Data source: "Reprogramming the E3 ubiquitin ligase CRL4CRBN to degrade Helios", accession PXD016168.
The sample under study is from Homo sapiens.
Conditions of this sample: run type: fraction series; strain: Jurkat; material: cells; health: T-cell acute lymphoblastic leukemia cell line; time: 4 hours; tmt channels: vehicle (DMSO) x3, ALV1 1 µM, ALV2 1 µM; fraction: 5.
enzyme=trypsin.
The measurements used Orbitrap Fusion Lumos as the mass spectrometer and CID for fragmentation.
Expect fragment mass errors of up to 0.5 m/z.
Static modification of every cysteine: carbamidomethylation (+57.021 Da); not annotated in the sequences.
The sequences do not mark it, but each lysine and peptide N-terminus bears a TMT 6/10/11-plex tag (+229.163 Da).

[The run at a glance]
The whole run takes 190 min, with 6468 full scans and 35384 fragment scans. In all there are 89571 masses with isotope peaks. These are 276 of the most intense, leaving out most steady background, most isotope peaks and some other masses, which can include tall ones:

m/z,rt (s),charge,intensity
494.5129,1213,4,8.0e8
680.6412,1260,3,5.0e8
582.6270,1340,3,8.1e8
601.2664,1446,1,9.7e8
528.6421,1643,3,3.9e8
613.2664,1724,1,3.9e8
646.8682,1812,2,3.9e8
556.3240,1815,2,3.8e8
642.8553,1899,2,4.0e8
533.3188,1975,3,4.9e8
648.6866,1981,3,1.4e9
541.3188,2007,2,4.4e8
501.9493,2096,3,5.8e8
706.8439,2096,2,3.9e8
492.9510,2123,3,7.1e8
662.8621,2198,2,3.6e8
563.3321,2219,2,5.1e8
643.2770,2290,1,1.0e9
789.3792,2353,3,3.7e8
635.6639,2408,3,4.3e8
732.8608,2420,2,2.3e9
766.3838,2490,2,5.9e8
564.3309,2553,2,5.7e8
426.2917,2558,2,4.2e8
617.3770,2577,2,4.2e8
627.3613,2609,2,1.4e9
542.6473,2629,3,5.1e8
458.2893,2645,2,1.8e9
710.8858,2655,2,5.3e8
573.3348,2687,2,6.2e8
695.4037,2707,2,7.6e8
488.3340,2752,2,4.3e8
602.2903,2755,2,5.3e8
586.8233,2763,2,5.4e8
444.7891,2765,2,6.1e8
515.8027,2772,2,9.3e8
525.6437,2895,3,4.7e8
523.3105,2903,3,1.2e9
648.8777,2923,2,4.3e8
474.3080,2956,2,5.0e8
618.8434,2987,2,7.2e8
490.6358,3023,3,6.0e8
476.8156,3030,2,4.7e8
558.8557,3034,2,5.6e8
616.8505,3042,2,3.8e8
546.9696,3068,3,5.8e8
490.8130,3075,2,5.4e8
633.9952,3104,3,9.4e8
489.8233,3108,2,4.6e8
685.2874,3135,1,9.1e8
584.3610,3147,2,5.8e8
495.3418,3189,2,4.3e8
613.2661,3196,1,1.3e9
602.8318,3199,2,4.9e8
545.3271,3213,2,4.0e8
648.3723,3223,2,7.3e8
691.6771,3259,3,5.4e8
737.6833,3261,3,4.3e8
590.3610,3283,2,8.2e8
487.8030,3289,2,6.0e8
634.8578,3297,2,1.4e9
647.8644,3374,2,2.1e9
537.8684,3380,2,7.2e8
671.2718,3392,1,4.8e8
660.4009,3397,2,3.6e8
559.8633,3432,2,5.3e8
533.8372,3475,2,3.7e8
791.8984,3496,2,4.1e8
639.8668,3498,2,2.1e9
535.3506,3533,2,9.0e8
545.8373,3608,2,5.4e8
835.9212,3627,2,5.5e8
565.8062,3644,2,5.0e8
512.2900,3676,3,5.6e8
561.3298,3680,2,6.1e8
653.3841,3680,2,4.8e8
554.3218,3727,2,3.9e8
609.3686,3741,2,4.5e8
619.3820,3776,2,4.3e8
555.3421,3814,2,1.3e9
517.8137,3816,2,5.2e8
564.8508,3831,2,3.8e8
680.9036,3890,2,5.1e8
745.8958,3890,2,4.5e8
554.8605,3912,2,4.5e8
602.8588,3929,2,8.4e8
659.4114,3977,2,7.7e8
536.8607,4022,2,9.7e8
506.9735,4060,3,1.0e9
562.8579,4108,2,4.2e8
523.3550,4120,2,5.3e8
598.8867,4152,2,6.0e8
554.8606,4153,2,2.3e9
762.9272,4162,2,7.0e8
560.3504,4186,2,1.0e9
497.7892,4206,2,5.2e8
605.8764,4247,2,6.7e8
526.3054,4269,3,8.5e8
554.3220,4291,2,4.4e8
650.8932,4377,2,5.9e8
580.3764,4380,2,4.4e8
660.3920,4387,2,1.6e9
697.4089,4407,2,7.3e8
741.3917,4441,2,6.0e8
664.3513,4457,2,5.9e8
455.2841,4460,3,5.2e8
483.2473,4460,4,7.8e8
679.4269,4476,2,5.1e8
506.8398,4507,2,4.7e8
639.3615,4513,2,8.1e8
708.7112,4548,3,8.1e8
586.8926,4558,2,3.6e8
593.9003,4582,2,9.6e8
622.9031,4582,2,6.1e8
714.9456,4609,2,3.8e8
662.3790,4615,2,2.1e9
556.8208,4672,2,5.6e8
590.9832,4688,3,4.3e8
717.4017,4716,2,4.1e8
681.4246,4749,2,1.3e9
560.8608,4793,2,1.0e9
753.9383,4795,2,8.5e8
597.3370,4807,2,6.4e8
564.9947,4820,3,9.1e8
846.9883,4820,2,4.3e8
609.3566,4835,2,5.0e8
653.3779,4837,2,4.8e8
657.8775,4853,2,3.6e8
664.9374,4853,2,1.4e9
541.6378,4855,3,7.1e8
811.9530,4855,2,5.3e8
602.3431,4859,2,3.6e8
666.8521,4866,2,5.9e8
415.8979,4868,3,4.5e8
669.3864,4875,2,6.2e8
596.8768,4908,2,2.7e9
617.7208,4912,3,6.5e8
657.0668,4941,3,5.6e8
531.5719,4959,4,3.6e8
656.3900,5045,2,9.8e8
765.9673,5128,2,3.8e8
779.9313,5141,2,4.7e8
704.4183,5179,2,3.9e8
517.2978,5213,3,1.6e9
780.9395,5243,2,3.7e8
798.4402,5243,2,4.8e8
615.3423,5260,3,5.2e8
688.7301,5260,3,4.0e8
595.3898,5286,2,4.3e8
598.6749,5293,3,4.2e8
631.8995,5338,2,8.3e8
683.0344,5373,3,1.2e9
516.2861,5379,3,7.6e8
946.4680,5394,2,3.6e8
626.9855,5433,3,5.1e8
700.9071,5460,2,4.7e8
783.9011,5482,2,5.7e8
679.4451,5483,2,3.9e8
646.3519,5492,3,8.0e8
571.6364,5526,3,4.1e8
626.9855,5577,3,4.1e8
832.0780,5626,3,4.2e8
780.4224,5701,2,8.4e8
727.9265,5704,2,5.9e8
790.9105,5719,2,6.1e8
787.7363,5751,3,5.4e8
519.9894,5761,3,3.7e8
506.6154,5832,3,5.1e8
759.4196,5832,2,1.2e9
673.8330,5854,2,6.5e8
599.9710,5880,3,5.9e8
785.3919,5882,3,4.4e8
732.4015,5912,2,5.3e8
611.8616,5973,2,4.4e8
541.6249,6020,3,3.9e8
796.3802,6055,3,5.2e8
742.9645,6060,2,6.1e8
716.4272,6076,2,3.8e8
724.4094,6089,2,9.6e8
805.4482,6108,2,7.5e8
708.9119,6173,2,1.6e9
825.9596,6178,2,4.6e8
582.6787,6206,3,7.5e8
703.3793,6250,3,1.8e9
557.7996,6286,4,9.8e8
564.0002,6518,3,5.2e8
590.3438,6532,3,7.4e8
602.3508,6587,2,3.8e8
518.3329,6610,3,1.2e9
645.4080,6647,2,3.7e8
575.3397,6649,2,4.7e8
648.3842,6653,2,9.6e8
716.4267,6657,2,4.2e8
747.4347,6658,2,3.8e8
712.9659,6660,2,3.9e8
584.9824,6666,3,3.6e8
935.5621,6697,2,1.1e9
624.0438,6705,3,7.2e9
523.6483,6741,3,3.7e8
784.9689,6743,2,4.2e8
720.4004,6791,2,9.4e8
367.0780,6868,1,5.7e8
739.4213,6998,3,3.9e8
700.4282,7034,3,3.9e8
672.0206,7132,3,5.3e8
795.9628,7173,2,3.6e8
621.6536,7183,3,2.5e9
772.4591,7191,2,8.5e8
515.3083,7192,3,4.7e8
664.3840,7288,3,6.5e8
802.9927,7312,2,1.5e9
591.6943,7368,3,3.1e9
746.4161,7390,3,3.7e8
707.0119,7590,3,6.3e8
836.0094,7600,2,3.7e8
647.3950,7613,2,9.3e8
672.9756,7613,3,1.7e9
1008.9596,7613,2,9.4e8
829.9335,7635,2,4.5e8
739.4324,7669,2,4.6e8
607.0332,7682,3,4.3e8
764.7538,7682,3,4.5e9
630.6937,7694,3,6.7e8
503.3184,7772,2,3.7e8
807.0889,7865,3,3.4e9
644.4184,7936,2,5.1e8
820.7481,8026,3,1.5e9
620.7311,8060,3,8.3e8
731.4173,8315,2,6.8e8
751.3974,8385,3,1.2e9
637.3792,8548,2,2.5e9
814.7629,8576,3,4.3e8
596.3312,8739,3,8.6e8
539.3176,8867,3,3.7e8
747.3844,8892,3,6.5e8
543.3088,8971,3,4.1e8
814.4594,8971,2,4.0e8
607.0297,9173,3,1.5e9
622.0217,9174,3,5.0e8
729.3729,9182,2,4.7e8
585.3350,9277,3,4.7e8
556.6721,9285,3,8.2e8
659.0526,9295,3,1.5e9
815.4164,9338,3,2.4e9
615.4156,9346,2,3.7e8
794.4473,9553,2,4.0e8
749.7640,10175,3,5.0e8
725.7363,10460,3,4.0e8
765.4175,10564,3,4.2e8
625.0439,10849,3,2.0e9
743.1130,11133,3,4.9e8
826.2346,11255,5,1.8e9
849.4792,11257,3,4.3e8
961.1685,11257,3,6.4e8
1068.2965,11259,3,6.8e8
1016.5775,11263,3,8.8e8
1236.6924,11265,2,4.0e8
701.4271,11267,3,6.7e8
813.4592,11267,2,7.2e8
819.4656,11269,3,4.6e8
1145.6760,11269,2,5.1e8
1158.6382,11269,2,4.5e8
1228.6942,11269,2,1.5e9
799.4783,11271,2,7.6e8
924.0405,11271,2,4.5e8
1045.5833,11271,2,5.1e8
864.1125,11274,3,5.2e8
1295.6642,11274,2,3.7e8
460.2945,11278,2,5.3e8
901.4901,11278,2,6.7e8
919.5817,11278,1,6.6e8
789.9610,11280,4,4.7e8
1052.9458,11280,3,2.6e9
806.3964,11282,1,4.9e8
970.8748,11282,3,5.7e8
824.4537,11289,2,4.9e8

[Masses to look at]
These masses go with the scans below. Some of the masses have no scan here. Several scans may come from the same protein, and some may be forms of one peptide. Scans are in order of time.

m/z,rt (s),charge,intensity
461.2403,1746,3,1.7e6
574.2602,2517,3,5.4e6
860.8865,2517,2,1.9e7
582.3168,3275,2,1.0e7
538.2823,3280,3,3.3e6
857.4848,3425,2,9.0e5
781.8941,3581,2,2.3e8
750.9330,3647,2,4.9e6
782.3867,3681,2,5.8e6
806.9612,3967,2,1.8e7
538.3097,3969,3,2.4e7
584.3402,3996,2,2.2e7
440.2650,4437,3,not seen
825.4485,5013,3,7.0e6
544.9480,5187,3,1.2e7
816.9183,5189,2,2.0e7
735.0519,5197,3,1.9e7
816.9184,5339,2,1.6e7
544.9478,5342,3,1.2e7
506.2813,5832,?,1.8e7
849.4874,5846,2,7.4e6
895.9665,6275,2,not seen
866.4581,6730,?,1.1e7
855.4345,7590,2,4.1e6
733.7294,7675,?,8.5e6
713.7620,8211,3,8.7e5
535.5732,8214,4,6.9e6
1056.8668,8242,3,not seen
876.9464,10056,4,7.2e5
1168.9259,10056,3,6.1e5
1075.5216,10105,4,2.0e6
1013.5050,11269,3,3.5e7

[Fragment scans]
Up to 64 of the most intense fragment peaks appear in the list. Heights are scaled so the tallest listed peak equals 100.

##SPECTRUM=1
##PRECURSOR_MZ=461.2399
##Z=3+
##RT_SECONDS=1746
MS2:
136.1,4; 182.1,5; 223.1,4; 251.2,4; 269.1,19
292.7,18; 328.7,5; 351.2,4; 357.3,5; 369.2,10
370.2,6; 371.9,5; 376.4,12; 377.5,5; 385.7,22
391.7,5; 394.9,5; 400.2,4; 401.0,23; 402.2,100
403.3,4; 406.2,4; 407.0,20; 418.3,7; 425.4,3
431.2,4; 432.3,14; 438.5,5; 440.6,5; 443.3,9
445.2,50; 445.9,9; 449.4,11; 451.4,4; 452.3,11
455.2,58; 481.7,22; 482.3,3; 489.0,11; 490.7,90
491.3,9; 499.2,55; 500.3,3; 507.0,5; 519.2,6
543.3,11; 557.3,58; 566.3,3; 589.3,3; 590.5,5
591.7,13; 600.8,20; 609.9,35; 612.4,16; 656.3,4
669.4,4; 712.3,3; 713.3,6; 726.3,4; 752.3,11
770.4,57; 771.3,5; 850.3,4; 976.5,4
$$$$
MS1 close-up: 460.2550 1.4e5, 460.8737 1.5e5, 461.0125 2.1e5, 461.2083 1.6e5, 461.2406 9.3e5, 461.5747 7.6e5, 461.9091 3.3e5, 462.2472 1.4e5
Best hit: GDPIGGHIHSY (high, 99%)
From: Unconventional myosin-Ig (MYO1G, B0I1T2)
Peak identities: 182.1 y1 +Y; 269.1 y2 +S; 406.2 y3 +H; 519.2 y4 +I; 656.3 y5 +H; 328.7 y5^2; 713.3 y6 +G; 357.3 y6^2; 770.4 y7 +G; 385.7 y7^2; 490.7 y9^2 +PI; 402.2 b2 +GD; 499.2 b3 +P; 612.4 b4 +I; 669.4 b5 +G; 726.3 b6 +G; 432.3 b7^2 +H; 976.5 b8 +I; 489.0 b8^2; 557.3 b9^2 +H; 600.8 b10^2 +S; 401.0 b10^3; 752.3 y7-H2O; 481.7 y9-H2O^2; 591.7 b10-H2O^2; 455.2 precursor-H2O^3; 136.1 Y immonium; 403.3 b2+i; 500.3 b3+i; 771.3 y7+i

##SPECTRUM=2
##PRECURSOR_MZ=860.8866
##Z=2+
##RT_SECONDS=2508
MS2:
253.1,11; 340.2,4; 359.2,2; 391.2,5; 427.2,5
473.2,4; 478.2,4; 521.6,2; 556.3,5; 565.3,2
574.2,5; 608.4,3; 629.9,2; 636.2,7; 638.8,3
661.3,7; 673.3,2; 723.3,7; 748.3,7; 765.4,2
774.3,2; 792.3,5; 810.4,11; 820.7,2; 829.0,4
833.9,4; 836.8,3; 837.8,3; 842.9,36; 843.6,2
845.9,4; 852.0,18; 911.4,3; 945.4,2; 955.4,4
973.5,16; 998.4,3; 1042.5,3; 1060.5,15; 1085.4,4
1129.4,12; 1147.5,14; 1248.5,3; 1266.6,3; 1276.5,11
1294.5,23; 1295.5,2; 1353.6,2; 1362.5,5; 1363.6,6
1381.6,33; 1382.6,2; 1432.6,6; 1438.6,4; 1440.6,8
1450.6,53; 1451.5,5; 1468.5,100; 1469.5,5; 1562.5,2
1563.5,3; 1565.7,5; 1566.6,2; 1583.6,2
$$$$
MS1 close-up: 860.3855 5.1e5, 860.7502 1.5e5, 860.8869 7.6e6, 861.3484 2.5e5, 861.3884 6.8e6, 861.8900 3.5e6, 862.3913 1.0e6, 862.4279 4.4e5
Best hit: ENYSSYSSFSSPH (high, 99%)
From: DBIRD complex subunit ZNF326 (ZNF326, Q5BKZ1)
Peak identities: 253.1 y2 +PH; 340.2 y3 +S; 427.2 y4 +S; 574.2 y5 +F; 661.3 y6 +S; 748.3 y7 +S; 911.4 y8 +Y; 998.4 y9 +S; 1085.4 y10 +S; 1248.5 y11 +Y; 1362.5 y12 +N; 359.2 b1 +E; 473.2 b2 +N; 636.2 b3 +Y; 723.3 b4 +S; 810.4 b5 +S; 973.5 b6 +Y; 1060.5 b7 +S; 1147.5 b8 +S; 1294.5 b9 +F; 1381.6 b10 +S; 1468.5 b11 +S; 1565.7 b12 +P; 556.3 y5-H2O; 792.3 b5-H2O; 955.4 b6-H2O; 1042.5 b7-H2O; 1129.4 b8-H2O; 1276.5 b9-H2O; 1363.6 b10-H2O; 1450.6 b11-H2O; 608.4 a3; 1266.6 a9; 1440.6 a11; 852.0 precursor-H2O^2; 1295.5 b9+i; 1382.6 b10+i; 1469.5 b11+i; 1566.6 b12+i

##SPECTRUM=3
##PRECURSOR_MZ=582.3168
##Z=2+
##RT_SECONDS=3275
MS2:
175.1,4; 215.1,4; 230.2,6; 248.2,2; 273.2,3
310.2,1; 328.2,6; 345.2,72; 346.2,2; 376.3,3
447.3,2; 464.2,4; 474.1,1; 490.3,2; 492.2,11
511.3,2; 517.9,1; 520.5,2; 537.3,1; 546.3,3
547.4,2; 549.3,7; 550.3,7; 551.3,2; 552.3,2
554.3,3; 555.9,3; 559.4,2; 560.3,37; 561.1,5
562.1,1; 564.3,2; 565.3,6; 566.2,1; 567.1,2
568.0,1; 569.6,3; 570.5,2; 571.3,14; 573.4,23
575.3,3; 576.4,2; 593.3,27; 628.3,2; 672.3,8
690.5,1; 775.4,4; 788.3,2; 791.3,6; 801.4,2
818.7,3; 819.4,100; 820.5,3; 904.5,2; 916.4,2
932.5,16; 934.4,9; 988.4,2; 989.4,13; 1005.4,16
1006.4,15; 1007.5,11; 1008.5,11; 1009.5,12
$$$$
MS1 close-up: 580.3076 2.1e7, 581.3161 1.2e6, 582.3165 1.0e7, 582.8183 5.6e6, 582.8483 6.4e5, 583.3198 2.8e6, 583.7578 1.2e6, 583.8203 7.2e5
Best hit: DFTPELGR (high, 99%)
From: Gem-associated protein 2 (GEMIN2, O14893)
Peak identities: 175.1 y1 +R; 571.3 y5; 819.4 y7 +FT; 492.2 b2 +DF; 593.3 b3 +T; 932.5 b6 +PEL; 989.4 b7 +G; 215.1 y2-NH3; 554.3 y5-NH3; 575.3 b3-H2O; 464.2 a2; 565.3 a3; 345.2 y3 or b1; 573.4 precursor-H2O^2; 576.4 b3-H2O+i; 820.5 y7+i

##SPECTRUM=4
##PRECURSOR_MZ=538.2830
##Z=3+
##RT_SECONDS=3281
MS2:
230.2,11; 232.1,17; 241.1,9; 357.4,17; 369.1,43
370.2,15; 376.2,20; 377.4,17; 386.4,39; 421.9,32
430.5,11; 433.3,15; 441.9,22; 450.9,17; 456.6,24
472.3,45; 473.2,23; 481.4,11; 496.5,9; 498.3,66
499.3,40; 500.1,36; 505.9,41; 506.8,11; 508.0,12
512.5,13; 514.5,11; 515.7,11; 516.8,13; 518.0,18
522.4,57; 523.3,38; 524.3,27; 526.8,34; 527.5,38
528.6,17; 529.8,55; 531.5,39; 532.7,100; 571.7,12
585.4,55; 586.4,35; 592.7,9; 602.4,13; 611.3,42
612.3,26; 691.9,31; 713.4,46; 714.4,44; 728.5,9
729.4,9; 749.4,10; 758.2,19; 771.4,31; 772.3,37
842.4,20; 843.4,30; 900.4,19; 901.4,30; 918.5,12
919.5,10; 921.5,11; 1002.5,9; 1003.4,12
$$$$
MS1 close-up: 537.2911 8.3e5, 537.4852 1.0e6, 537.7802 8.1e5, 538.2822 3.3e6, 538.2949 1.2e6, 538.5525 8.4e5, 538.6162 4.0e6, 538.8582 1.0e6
Best hit: LELQECLEHGR (high, 99%)
From: DNA (cytosine-5)-methyltransferase 3A (DNMT3A, Q9Y6K1)
Peak identities: 232.1 y2 +GR; 369.1 y3 +H; 498.3 y4 +E; 611.3 y5 +L; 771.4 y6 +C; 386.4 y6^2; 900.4 y7 +E; 450.9 y7^2; 472.3 b2 +LE; 585.4 b3 +L; 713.4 b4 +Q; 842.4 b5 +E; 421.9 b5^2; 1002.5 b6 +C; 370.2 y3+i

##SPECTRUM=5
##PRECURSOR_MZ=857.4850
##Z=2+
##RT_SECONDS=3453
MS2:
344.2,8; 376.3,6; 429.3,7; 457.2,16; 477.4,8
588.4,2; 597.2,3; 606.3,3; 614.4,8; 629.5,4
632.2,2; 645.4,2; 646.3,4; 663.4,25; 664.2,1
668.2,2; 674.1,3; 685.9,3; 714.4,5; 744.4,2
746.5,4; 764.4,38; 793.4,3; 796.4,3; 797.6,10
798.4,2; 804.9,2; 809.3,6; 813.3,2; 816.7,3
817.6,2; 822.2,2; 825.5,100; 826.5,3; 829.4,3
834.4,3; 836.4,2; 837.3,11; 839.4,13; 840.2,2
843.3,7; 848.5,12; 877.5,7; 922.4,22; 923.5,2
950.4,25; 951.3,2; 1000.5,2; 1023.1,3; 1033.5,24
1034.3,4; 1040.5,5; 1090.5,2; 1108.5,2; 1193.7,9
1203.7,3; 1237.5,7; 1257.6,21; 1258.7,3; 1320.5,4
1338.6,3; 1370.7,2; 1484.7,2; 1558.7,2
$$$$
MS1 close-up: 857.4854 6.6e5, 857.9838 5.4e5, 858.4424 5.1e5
Best hit: NIPPSDM[+15.9949]PQIK (fairly high, 90%)
From: Unconventional myosin-Ig (MYO1G, B0I1T2)
Peak identities: 376.3 y1 +K; 714.4 y4 +PQI; 1257.6 y9; 629.5 y9^2; 1370.7 y10 +I; 685.9 y10^2; 344.2 b1 +N; 457.2 b2 +I; 1000.5 b7; 1338.6 b10 +PQI; 836.4 b6-NH3; 429.3 a2; 825.5 a6; 848.5 precursor-H2O^2; 1258.7 y9+i

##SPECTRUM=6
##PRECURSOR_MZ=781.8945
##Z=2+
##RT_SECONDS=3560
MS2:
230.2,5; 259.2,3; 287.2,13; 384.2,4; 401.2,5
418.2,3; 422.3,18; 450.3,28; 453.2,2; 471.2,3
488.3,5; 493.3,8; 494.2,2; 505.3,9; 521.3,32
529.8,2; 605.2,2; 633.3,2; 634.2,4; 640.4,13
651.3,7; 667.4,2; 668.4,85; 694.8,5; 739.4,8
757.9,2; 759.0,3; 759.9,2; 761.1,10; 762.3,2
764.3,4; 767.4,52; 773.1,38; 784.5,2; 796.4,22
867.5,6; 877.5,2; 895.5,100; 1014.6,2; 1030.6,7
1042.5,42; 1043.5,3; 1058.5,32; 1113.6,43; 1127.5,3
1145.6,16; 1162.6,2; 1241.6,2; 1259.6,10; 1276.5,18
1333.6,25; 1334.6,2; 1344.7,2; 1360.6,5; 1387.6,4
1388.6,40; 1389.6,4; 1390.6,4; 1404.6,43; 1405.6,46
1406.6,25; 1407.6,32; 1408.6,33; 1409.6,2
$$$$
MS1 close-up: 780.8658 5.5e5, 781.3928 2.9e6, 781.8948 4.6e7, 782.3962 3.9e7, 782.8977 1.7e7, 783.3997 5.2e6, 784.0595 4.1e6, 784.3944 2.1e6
Best hit: GYAFVQYSNER (high, 99%)
From: RNA-binding protein Raly (RALY, Q9UKM9)
Peak identities: 418.2 y3 +NER; 505.3 y4 +S; 796.4 y6 +QY; 1042.5 y8 +FV; 1113.6 y9 +A; 1276.5 y10 +Y; 287.2 b1 +G; 450.3 b2 +Y; 521.3 b3 +A; 767.4 b5 +FV; 1058.5 b7 +QY; 1145.6 b8 +S; 1388.6 b10 +NE; 401.2 y3-NH3; 488.3 y4-NH3; 651.3 y5-NH3; 1127.5 b8-H2O; 1241.6 b9-H2O; 259.2 a1; 422.3 a2; 493.3 a3; 640.4 a4; 739.4 a5; 867.5 a6; 1030.6 a7; 1360.6 a10; 668.4 b4 or y5; 895.5 y7 or b6; 1259.6 b9 or y10-NH3; 773.1 precursor-H2O^2; 1043.5 y8+i; 1389.6 b10+i

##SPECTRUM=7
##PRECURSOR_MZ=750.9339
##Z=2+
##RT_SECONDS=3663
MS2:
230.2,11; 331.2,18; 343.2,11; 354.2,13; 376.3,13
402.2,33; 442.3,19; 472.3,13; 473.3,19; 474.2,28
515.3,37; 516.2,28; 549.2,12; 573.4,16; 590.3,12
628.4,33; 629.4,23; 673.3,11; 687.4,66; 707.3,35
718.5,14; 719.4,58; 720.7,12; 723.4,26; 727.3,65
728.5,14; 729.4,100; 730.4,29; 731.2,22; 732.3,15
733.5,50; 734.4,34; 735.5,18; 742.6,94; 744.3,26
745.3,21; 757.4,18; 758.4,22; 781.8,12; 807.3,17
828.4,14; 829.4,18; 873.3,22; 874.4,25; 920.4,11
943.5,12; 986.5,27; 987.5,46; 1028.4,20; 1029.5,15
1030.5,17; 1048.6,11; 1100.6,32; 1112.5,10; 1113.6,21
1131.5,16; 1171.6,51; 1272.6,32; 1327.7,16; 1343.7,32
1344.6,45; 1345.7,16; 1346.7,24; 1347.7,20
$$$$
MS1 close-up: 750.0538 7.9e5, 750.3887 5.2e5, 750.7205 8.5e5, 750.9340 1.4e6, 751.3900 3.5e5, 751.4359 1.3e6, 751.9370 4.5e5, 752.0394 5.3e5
Best hit: TALLEANSTPVR (high, 99%)
From: Isoform 2 of Pleckstrin homology domain-containing family B member 1 (PLEKHB1, Q9UF11-2)
Peak identities: 472.3 y4; 673.3 y6 +NS; 744.3 y7 +A; 873.3 y8 +E; 986.5 y9 +L; 331.2 b1 +T; 402.2 b2 +A; 515.3 b3 +L; 628.4 b4 +L; 757.4 b5 +E; 828.4 b6 +A; 354.2 y3-NH3; 1112.5 b9-H2O; 1113.6 b9-NH3; 729.4 a5

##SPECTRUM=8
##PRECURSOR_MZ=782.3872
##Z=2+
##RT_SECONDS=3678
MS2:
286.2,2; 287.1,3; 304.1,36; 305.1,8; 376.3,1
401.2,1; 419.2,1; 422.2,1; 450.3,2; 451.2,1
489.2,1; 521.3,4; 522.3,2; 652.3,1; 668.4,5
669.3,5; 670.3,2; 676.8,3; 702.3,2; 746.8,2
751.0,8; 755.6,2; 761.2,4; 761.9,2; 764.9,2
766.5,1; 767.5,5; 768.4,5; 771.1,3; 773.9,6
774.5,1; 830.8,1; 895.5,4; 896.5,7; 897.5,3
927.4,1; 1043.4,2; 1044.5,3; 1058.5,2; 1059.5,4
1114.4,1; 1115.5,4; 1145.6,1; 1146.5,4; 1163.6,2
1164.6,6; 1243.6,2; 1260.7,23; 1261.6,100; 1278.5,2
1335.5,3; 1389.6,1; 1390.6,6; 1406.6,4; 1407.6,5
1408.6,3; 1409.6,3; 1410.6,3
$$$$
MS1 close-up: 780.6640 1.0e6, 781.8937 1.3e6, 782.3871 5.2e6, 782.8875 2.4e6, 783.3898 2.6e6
Relative to scan 6, the neutral mass is about 0.99 Da heavier. The peaks in common include that scan's b2, b3, b5, b7 and b8.
Best hit: GYAFVQYSN[+0.9840]ER (high, 99%)
From: RNA-binding protein Raly (RALY, Q9UKM9)
Peak identities: 304.1 y2 +ER; 419.2 y3 +N[+0.9840]; 669.3 y5 +YS; 896.5 y7 +VQ; 1043.4 y8 +F; 450.3 b2 +GY; 521.3 b3 +A; 668.4 b4 +F; 767.5 b5 +V; 895.5 b6 +Q; 1058.5 b7 +Y; 1145.6 b8 +S; 1260.7 b9 +N[+0.9840]; 1389.6 b10 +E; 1243.6 b9-NH3; 422.2 a2; 670.3 y5+i; 897.5 y7+i

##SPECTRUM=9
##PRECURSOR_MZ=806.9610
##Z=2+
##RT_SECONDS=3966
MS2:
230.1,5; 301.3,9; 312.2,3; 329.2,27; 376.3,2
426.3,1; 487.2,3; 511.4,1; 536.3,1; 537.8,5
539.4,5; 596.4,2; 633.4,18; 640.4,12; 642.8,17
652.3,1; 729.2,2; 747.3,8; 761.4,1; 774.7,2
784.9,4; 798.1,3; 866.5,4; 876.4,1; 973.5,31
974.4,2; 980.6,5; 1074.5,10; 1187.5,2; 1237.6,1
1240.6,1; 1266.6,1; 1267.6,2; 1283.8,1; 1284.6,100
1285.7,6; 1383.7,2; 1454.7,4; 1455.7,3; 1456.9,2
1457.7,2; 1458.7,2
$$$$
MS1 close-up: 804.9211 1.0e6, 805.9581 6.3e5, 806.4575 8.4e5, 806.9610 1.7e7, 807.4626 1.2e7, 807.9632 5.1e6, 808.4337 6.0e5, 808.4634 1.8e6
Best hit: VPITPENPCK (high, 99%)
From: ORC ubiquitin ligase 1 (OBI1, Q5W0B1)
Peak identities: 376.3 y1 +K; 536.3 y2 +C; 633.4 y3 +P; 747.3 y4 +N; 973.5 y6 +PE; 487.2 y6^2; 1074.5 y7 +T; 537.8 y7^2; 1284.6 y9 +PI; 642.8 y9^2; 329.2 b1 +V; 426.3 b2 +P; 539.4 b3 +I; 640.4 b4 +T; 866.5 b6 +PE; 980.6 b7 +N; 1237.6 b9 +PC; 301.3 a1; 511.4 a3; 798.1 precursor-H2O^2; 974.4 y6+i; 1285.7 y9+i

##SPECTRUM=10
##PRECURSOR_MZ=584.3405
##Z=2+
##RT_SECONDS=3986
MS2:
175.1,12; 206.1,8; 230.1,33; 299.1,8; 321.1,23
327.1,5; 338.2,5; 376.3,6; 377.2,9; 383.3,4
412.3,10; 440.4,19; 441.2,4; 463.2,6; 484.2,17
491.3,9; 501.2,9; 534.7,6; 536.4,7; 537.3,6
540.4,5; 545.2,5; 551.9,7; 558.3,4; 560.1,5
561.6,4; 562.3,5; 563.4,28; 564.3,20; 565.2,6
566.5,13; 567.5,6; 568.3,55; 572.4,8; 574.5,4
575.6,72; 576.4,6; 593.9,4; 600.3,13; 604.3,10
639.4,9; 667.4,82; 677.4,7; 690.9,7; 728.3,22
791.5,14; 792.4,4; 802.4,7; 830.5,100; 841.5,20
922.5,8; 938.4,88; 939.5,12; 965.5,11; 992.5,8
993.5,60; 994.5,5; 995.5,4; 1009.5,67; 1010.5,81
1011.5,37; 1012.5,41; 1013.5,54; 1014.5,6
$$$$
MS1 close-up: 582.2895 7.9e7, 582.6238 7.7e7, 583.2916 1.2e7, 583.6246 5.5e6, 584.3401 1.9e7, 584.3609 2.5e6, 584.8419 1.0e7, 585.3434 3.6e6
Best hit: PLQVYYR (fairly high, 95%)
From: T-cell surface glycoprotein CD3 gamma chain (CD3G, P09693)
Peak identities: 175.1 y1 +R; 338.2 y2 +Y; 501.2 y3 +Y; 600.3 y4 +V; 728.3 y5 +Q; 841.5 y6 +L; 327.1 b1 +P; 440.4 b2 +L; 568.3 b3 +Q; 667.4 b4 +V; 830.5 b5 +Y; 993.5 b6 +Y; 321.1 y2-NH3; 484.2 y3-NH3; 299.1 a1; 412.3 a2; 540.4 a3; 639.4 a4; 802.4 a5; 965.5 a6; 575.6 precursor-H2O^2; 441.2 b2+i; 994.5 b6+i

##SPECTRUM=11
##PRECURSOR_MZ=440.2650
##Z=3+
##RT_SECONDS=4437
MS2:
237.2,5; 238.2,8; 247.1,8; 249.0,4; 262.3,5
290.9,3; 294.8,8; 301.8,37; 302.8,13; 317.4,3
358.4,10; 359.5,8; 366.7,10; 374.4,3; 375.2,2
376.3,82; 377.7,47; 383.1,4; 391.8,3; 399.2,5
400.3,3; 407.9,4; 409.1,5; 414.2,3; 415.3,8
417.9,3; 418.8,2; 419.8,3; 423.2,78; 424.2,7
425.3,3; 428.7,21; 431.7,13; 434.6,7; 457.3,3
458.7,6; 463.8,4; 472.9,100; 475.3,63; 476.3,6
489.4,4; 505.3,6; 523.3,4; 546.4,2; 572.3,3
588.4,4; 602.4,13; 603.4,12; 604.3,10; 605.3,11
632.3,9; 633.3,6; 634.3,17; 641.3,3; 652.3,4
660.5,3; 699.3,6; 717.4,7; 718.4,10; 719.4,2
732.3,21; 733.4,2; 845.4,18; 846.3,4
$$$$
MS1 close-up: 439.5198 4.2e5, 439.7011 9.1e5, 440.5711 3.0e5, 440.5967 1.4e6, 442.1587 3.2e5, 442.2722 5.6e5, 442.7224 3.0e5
Best hit: M[+15.9949]PEINIK (medium, 65%) / GGIM[+15.9949]LPEK (very low, 10%)
From: Neuroblast differentiation-associated protein AHNAK (AHNAK, Q09666), if the peptide is right
Peak identities (best match): 376.3 y1 +K; 489.4 y2 +I; 845.4 y5 +EIN; 423.2 y5^2; 846.3 y5+i

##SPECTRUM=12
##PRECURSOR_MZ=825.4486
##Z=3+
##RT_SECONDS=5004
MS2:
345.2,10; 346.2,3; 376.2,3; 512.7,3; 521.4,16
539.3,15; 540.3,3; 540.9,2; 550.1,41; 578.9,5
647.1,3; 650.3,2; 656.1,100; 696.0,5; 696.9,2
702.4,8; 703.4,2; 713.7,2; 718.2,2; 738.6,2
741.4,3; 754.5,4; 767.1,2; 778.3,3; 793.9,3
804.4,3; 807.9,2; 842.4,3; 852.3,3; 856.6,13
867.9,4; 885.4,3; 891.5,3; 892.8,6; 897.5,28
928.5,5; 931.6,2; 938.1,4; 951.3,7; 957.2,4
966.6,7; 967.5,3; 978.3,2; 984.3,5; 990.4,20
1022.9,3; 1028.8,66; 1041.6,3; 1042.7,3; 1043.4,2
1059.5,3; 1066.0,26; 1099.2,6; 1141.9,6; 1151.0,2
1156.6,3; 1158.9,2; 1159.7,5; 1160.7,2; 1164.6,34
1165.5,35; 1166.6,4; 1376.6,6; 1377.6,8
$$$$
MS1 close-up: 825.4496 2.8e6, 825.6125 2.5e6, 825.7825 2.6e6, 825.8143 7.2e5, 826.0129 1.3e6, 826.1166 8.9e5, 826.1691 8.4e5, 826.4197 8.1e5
Best hit: QYEQISADPDKPLADGIR (high, 99%)
From: Transcription elongation factor SPT6 (SUPT6H, Q7KZ85)
Peak identities: 345.2 y3 +GIR; 741.4 y7; 550.1 y8^2 +K; 656.1 y10^2 +PD; 521.4 b2 +QY; 650.3 b3 +E; 778.3 b4 +Q; 891.5 b5 +I; 1164.6 b8 +SAD; 1376.6 b10 +PD; 1066.0 b15^2

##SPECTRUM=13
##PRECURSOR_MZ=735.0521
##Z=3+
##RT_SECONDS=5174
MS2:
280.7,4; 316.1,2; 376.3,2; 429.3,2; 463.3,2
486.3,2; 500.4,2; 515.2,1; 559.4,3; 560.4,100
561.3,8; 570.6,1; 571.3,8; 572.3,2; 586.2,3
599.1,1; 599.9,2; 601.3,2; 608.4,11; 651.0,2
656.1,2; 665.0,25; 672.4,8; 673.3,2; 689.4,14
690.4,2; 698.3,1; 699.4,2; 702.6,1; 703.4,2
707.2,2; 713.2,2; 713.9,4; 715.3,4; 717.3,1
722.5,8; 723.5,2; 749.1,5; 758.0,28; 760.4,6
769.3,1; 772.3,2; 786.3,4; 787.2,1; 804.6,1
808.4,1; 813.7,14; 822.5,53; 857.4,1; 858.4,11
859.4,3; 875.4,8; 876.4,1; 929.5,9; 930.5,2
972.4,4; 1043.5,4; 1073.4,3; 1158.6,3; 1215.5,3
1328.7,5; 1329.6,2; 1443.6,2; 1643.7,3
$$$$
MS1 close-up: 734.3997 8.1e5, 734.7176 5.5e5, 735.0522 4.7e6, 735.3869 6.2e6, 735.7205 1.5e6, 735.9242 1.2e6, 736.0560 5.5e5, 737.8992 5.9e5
Best hit: AQAATWANDGLDAEPSK (high, 99%)
From: Probable RNA-binding protein 19 (RBM19, Q9Y4C8)
Peak identities: 376.3 y1 +K; 463.3 y2 +S; 560.4 y3 +P; 280.7 y3^2; 689.4 y4 +E; 760.4 y5 +A; 875.4 y6 +D; 429.3 b2 +AQ; 500.4 b3 +A; 571.3 b4 +A; 672.4 b5 +T; 858.4 b6 +W; 929.5 b7 +A; 1043.5 b8 +N; 1158.6 b9 +D; 1215.5 b10 +G; 608.4 b10^2; 1328.7 b11 +L; 665.0 b11^2; 1443.6 b12 +D; 722.5 b12^2; 758.0 b13^2 +A; 1643.7 b14 +E; 822.5 b14^2; 749.1 b13-H2O^2; 813.7 b14-H2O^2; 561.3 y3+i; 572.3 b4+i; 673.3 b5+i; 690.4 y4+i; 859.4 b6+i; 876.4 y6+i; 930.5 b7+i; 1329.6 b11+i

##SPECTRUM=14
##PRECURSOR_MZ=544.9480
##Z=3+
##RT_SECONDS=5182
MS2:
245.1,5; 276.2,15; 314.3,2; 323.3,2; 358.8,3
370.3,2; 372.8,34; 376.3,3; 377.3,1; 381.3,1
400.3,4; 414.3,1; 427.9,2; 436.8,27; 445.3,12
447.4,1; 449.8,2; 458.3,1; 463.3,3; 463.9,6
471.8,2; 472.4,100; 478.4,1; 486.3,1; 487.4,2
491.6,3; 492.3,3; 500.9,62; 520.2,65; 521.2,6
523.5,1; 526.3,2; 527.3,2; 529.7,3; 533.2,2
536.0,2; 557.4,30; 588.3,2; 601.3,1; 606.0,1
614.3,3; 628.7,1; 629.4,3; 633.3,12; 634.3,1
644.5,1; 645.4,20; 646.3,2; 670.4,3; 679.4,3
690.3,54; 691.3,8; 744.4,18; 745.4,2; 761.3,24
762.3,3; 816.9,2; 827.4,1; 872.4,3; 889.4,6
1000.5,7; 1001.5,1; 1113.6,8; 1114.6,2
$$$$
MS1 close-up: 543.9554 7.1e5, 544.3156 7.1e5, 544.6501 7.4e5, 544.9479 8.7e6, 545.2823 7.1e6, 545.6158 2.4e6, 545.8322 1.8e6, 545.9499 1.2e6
Best hit: AVSTGVQAGIPM[+15.9949]PC (high, 99%)
From: 6-phosphogluconate dehydrogenase, decarboxylating (PGD, P52209)
Peak identities: 276.2 y2 +PC; 520.2 y4 +PM[+15.9949]; 633.3 y5 +I; 690.3 y6 +G; 761.3 y7 +A; 889.4 y8 +Q; 400.3 b2 +AV; 645.4 b5 +STG; 744.4 b6 +V; 372.8 b6^2; 436.8 b7^2 +Q; 472.4 b8^2 +A; 1000.5 b9 +G; 500.9 b9^2; 1113.6 b10 +I; 557.4 b10^2; 679.4 b12^2 +PM[+15.9949]; 463.3 b8-H2O^2; 670.4 b12-H2O^2; 521.2 y4+i; 634.3 y5+i; 646.3 b5+i; 691.3 y6+i; 745.4 b6+i; 762.3 y7+i; 1001.5 b9+i; 1114.6 b10+i

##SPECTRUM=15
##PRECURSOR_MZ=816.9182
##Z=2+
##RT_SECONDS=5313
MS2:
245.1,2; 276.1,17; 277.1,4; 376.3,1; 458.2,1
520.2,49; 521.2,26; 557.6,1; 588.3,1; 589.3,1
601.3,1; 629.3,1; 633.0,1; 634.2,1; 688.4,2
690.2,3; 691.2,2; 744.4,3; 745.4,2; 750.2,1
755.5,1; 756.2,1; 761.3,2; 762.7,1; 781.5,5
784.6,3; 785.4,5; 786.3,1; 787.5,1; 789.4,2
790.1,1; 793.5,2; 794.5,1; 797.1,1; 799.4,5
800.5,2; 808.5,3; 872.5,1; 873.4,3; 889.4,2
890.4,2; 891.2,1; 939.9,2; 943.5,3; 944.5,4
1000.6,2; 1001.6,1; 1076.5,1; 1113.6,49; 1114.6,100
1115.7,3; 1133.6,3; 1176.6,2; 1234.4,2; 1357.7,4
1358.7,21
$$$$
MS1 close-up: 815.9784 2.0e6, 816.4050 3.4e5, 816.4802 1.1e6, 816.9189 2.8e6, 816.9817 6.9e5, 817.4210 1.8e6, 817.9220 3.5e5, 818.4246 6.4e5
The same neutral mass as scan 14, in a different charge state, but 2 min later. Shared peaks include that scan's b6, b9, b10, y2, y4, y6, y7 and y8.
Best hit: AVSTGVQAGIPM[+15.9949]PC (high, 99%)
From: 6-phosphogluconate dehydrogenase, decarboxylating (PGD, P52209)
Peak identities: 276.1 y2 +PC; 520.2 y4 +PM[+15.9949]; 690.2 y6 +GI; 761.3 y7 +A; 889.4 y8 +Q; 744.4 b6; 872.5 b7 +Q; 943.5 b8 +A; 1000.6 b9 +G; 1113.6 b10 +I; 1357.7 b12 +PM[+15.9949]; 745.4 b6+i; 890.4 y8+i; 1001.6 b9+i

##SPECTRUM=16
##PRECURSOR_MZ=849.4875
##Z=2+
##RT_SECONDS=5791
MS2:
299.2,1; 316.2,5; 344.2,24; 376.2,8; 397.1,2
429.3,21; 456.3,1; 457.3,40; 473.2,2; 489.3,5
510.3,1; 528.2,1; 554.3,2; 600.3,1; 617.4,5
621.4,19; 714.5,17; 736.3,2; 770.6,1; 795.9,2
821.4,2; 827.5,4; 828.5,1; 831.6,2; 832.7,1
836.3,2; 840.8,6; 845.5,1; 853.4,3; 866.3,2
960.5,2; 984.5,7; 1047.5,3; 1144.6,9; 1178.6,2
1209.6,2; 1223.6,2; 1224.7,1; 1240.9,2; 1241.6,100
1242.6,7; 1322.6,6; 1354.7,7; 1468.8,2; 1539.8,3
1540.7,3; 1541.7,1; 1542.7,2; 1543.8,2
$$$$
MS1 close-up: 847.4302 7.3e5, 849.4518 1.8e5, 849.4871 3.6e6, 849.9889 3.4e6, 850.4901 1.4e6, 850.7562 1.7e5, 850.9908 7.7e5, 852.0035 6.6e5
Compared with scan 5, the neutral mass is about 16.00 Da lighter. Shared peaks include that scan's b1, b2, y1 and y4. Moved by the same mass, divided by the ion's charge: that scan's b7 to 984.5, b10 to 1322.6, y9 to 1241.6, y9^2 to 621.4, y10 to 1354.7.
Best hit: NIPPSDMPQIK (high, 99%)
From: Unconventional myosin-Ig (MYO1G, B0I1T2)
Peak identities: 376.2 y1 +K; 489.3 y2 +I; 617.4 y3 +Q; 714.5 y4 +P; 960.5 y6 +DM; 1047.5 y7 +S; 1144.6 y8 +P; 1241.6 y9 +P; 621.4 y9^2; 1354.7 y10 +I; 344.2 b1 +N; 457.3 b2 +I; 554.3 b3 +P; 853.4 b6 +PSD; 984.5 b7 +M; 1209.6 b9 +PQ; 1322.6 b10 +I; 827.5 y5-H2O; 1223.6 y9-H2O; 316.2 a1; 429.3 a2; 1242.6 y9+i

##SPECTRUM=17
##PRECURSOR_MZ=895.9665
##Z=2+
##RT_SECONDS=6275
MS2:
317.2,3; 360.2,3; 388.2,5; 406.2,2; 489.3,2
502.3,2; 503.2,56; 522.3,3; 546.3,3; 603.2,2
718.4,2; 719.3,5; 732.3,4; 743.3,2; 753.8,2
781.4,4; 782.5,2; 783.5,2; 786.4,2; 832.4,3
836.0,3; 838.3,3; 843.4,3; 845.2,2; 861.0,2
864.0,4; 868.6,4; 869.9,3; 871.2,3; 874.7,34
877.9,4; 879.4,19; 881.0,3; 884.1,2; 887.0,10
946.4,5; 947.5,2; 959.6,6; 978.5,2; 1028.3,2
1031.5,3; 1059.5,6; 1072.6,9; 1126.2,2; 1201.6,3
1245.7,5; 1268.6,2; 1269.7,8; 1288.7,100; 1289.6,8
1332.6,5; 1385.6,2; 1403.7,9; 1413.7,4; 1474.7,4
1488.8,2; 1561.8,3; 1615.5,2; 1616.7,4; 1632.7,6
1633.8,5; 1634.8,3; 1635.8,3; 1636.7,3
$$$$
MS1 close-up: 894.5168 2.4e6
Best hit: SAN[+0.9840]SELGGIWSVGQR (fairly high, 95%)
From: COP9 signalosome complex subunit 8 (COPS8, Q99627)
Peak identities: 546.3 y5; 732.3 y6 +W; 959.6 y9 +GGI; 1072.6 y10 +L; 1201.6 y11 +E; 1288.7 y12 +S; 1403.7 y13 +N[+0.9840]; 1474.7 y14 +A; 317.2 b1 +S; 388.2 b2 +A; 503.2 b3 +N[+0.9840]; 719.3 b5 +SE; 832.4 b6 +L; 946.4 b8 +GG; 1059.5 b9 +I; 1245.7 b10 +W; 1332.6 b11 +S; 1488.8 b13 +VG; 1616.7 b14 +Q; 1385.6 y13-H2O; 1413.7 b12-H2O; 1031.5 a9; 887.0 precursor-H2O^2; 947.5 b8+i; 1289.6 y12+i

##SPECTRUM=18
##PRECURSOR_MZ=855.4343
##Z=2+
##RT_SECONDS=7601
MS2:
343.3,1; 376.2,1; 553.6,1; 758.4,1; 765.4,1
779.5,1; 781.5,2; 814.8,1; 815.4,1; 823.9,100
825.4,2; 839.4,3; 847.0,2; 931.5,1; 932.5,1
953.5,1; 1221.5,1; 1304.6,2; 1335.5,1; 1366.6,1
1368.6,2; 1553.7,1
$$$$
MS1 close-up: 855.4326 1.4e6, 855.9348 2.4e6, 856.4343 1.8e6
Best hit: LM[+15.9949]CEINVMEAVR (low, 60%)
From: WD repeat-containing protein 46 (WDR46, O15213), if the peptide is right
Peak identities: 343.3 b1 +L

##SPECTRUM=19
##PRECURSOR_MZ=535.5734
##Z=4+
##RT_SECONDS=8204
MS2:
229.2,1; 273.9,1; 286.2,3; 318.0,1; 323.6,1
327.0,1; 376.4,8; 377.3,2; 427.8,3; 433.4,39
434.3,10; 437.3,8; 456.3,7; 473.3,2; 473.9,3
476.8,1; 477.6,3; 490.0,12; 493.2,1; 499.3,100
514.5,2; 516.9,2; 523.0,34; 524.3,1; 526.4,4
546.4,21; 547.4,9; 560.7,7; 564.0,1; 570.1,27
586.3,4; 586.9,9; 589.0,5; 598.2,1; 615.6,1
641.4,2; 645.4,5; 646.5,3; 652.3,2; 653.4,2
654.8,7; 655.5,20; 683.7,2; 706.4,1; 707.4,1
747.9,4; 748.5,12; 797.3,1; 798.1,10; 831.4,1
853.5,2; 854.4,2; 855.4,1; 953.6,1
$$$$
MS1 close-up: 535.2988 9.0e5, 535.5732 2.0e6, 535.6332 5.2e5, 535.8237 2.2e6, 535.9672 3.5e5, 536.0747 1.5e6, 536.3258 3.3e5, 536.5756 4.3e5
Best hit: IFRPSDLIHGEVLGK (high, 99%)
From: LIM domain kinase 1 (LIMK1, P53667)
Peak identities: 376.4 y1 +K; 433.4 y2 +G; 546.4 y3 +L; 645.4 y4 +V; 586.3 b8^2; 683.7 b10^2 +HG; 570.1 b13^3 +EVL; 377.3 y1+i; 434.3 y2+i; 547.4 y3+i

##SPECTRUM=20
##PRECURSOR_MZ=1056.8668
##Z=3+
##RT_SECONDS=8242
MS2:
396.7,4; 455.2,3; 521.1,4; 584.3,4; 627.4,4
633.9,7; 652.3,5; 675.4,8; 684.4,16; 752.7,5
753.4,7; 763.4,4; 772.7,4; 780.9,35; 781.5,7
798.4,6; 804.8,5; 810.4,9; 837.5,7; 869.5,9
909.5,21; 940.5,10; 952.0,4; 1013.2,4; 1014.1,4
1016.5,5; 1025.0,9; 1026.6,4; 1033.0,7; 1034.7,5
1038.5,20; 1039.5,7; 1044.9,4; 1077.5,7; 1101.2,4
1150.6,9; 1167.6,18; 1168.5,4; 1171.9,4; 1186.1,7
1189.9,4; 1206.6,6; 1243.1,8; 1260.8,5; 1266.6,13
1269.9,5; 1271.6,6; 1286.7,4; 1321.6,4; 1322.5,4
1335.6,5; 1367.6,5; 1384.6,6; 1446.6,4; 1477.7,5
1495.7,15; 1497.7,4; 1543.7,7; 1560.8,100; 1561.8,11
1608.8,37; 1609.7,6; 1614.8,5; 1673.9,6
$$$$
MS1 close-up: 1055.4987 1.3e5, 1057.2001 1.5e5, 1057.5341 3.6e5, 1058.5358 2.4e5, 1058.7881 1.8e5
Best hit: YQMTGVEEVTQIPQEEHAANGPELLR (high, 99%)
From: Disintegrin and metalloproteinase domain-containing protein 10 (ADAM10, O14672)
Peak identities: 627.4 y5; 684.4 y6 +G; 798.4 y7 +N; 869.5 y8 +A; 940.5 y9 +A; 1077.5 y10 +H; 1206.6 y11 +E; 1335.6 y12 +E; 1560.8 y14 +PQ; 780.9 y14^2; 1673.9 y15 +I; 837.5 y15^2; 952.0 y17^2 +TQ; 652.3 b3 +YQM; 753.4 b4 +T; 810.4 b5 +G; 909.5 b6 +V; 1038.5 b7 +E; 1167.6 b8 +E; 1266.6 b9 +V; 1367.6 b10 +T; 1495.7 b11 +Q; 1608.8 b12 +I; 1150.6 b18^2; 1186.1 b19^2 +A; 1243.1 b20^2 +N; 1271.6 b21^2 +G; 1384.6 b23^2 +PE; 1497.7 b25^2 +LL; 1543.7 y14-NH3; 1477.7 b11-H2O; 1039.5 b7+i; 1168.5 b8+i; 1561.8 y14+i; 1609.7 b12+i

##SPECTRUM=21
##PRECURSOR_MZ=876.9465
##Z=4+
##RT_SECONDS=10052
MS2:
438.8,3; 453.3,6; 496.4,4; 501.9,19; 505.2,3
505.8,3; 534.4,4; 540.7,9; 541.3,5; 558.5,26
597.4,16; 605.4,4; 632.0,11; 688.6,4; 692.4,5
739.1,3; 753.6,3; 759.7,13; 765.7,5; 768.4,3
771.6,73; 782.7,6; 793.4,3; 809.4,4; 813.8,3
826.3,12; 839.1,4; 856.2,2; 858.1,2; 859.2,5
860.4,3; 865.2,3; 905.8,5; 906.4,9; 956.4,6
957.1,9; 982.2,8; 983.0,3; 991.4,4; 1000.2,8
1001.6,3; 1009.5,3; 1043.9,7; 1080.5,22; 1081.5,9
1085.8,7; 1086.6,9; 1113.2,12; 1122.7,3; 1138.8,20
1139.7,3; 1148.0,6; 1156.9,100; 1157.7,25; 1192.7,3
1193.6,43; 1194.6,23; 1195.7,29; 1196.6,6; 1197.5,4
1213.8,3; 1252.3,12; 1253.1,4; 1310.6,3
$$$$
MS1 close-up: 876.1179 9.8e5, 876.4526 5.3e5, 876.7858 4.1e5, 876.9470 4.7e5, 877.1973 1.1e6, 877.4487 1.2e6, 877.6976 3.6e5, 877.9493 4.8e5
Best hit: LGYETTDALPESSTCSSTLFLPHYASAK (high, 99%)
From: E3 ubiquitin-protein ligase HECTD3 (HECTD3, Q5T447)
Peak identities: 534.4 y3 +SAK; 605.4 y4 +A; 768.4 y5 +Y; 501.9 y7^2 +PH; 558.5 y8^2 +L; 632.0 y9^2 +F; 826.3 y13^2; 906.4 y14^2 +C; 1000.2 y16^2 +ST; 1156.9 y19^2 +PES; 771.6 y19^3; 692.4 b4; 793.4 b5 +T; 1009.5 b7 +TD; 1080.5 b8 +A; 1193.6 b9 +L; 597.4 b9^2; 1195.7 b20^2; 1252.3 b21^2 +L; 1113.2 b19-H2O^2; 1081.5 b8+i; 1194.6 b9+i

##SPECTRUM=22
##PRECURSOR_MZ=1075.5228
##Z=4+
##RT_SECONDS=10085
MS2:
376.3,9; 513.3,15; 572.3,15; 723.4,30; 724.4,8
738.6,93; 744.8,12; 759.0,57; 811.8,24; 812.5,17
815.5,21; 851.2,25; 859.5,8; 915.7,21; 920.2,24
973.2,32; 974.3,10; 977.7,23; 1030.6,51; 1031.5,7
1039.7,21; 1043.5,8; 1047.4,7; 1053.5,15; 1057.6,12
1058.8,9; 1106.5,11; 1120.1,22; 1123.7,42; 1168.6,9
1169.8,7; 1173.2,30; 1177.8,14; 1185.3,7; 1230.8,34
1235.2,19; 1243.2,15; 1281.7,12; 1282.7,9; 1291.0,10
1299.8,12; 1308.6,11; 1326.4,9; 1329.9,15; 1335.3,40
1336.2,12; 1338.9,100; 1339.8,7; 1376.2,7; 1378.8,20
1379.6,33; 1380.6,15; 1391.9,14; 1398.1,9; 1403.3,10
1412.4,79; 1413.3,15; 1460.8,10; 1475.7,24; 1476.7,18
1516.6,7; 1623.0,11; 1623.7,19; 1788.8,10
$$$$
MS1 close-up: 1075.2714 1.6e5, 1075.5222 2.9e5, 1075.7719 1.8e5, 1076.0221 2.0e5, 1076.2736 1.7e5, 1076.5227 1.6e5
Best hit: unknown

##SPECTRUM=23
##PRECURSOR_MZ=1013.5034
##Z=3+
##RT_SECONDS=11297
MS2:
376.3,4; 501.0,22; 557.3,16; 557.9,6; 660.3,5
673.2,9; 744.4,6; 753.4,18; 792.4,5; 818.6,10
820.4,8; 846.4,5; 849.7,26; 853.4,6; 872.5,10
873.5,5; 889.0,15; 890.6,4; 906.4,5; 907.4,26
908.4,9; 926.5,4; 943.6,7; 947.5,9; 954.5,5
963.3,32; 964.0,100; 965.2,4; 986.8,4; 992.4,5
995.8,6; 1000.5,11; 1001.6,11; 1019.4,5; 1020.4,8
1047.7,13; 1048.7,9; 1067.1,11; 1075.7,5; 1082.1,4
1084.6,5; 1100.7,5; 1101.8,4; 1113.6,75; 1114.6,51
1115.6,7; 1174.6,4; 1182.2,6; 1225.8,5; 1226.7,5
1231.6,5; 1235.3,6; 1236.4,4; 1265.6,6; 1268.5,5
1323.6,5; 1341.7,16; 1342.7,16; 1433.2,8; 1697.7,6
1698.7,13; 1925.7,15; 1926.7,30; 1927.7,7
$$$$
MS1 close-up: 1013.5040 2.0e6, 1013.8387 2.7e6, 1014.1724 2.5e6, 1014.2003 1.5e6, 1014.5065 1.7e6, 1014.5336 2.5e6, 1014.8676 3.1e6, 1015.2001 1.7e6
Compared with scan 14, this peptide measures about 1405.67 Da heavier. The peaks in common include scan 14's b6, b9, b9^2, b10 and b10^2. Moved by the same mass: scan 14's y4 to 1925.7 (y16 here).
Best hit: AVSTGVQAGIPMPCFTTALSFYDGYR (fairly high, 90%)
From: 6-phosphogluconate dehydrogenase, decarboxylating (PGD, P52209)
Peak identities: 673.2 y5; 820.4 y6 +F; 907.4 y7 +S; 1697.7 y14; 849.7 y14^2; 1925.7 y16 +PM; 963.3 y16^2; 744.4 b6; 872.5 b7 +Q; 943.6 b8 +A; 1000.5 b9 +G; 501.0 b9^2; 1113.6 b10 +I; 557.3 b10^2; 1341.7 b12 +PM; 1433.2 b25^2; 954.5 y16-H2O^2; 926.5 b8-NH3; 908.4 y7+i; 1114.6 b10+i

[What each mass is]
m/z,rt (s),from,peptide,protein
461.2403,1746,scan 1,GDPIGGHIHSY,MYO1G
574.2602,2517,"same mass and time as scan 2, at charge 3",ENYSSYSSFSSPH,ZNF326
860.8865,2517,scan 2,ENYSSYSSFSSPH,ZNF326
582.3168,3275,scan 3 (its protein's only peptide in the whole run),DFTPELGR,GEMIN2 (rests on one peptide)
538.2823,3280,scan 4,LELQECLEHGR,DNMT3A
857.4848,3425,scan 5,NIPPSDM[+15.9949]PQIK,MYO1G
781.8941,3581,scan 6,GYAFVQYSNER,RALY
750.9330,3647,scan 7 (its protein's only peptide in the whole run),TALLEANSTPVR,PLEKHB1 (rests on one peptide)
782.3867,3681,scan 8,GYAFVQYSN[+0.9840]ER,RALY
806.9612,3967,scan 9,VPITPENPCK,OBI1
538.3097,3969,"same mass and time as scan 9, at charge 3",VPITPENPCK,OBI1
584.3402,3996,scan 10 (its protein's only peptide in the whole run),PLQVYYR,CD3G (rests on one peptide)
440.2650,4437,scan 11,M[+15.9949]PEINIK (uncertain),"AHNAK, if the peptide is right"
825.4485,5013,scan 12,QYEQISADPDKPLADGIR,SUPT6H
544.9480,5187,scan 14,AVSTGVQAGIPM[+15.9949]PC,PGD
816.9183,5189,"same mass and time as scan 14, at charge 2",AVSTGVQAGIPM[+15.9949]PC,PGD
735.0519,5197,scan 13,AQAATWANDGLDAEPSK,RBM19
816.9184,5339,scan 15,AVSTGVQAGIPM[+15.9949]PC,PGD
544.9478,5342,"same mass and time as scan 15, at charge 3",AVSTGVQAGIPM[+15.9949]PC,PGD
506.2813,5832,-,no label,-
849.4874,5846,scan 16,NIPPSDMPQIK,MYO1G
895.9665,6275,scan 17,SAN[+0.9840]SELGGIWSVGQR,COPS8
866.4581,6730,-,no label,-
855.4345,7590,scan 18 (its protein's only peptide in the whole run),LM[+15.9949]CEINVMEAVR (uncertain),"WDR46, if the peptide is right (rests on one peptide)"
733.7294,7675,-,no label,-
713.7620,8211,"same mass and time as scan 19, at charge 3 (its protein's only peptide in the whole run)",IFRPSDLIHGEVLGK,LIMK1 (rests on one peptide)
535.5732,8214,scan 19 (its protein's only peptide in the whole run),IFRPSDLIHGEVLGK,LIMK1 (rests on one peptide)
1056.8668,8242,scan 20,YQMTGVEEVTQIPQEEHAANGPELLR,ADAM10
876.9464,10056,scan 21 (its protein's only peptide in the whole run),LGYETTDALPESSTCSSTLFLPHYASAK,HECTD3 (rests on one peptide)
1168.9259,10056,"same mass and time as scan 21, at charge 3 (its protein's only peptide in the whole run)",LGYETTDALPESSTCSSTLFLPHYASAK,HECTD3 (rests on one peptide)
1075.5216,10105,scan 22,no label,-
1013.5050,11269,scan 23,AVSTGVQAGIPMPCFTTALSFYDGYR,PGD

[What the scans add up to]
- Scans 1, 5 and 16: 2 peptides of Unconventional myosin-Ig (MYO1G, B0I1T2). These scans cover residues 174-184 and 803-813 of its 1018 residues.
- Scans 14, 15 and 23: 2 peptides of 6-phosphogluconate dehydrogenase, decarboxylating (PGD, P52209). These scans cover residues 409-434 of its 483 residues.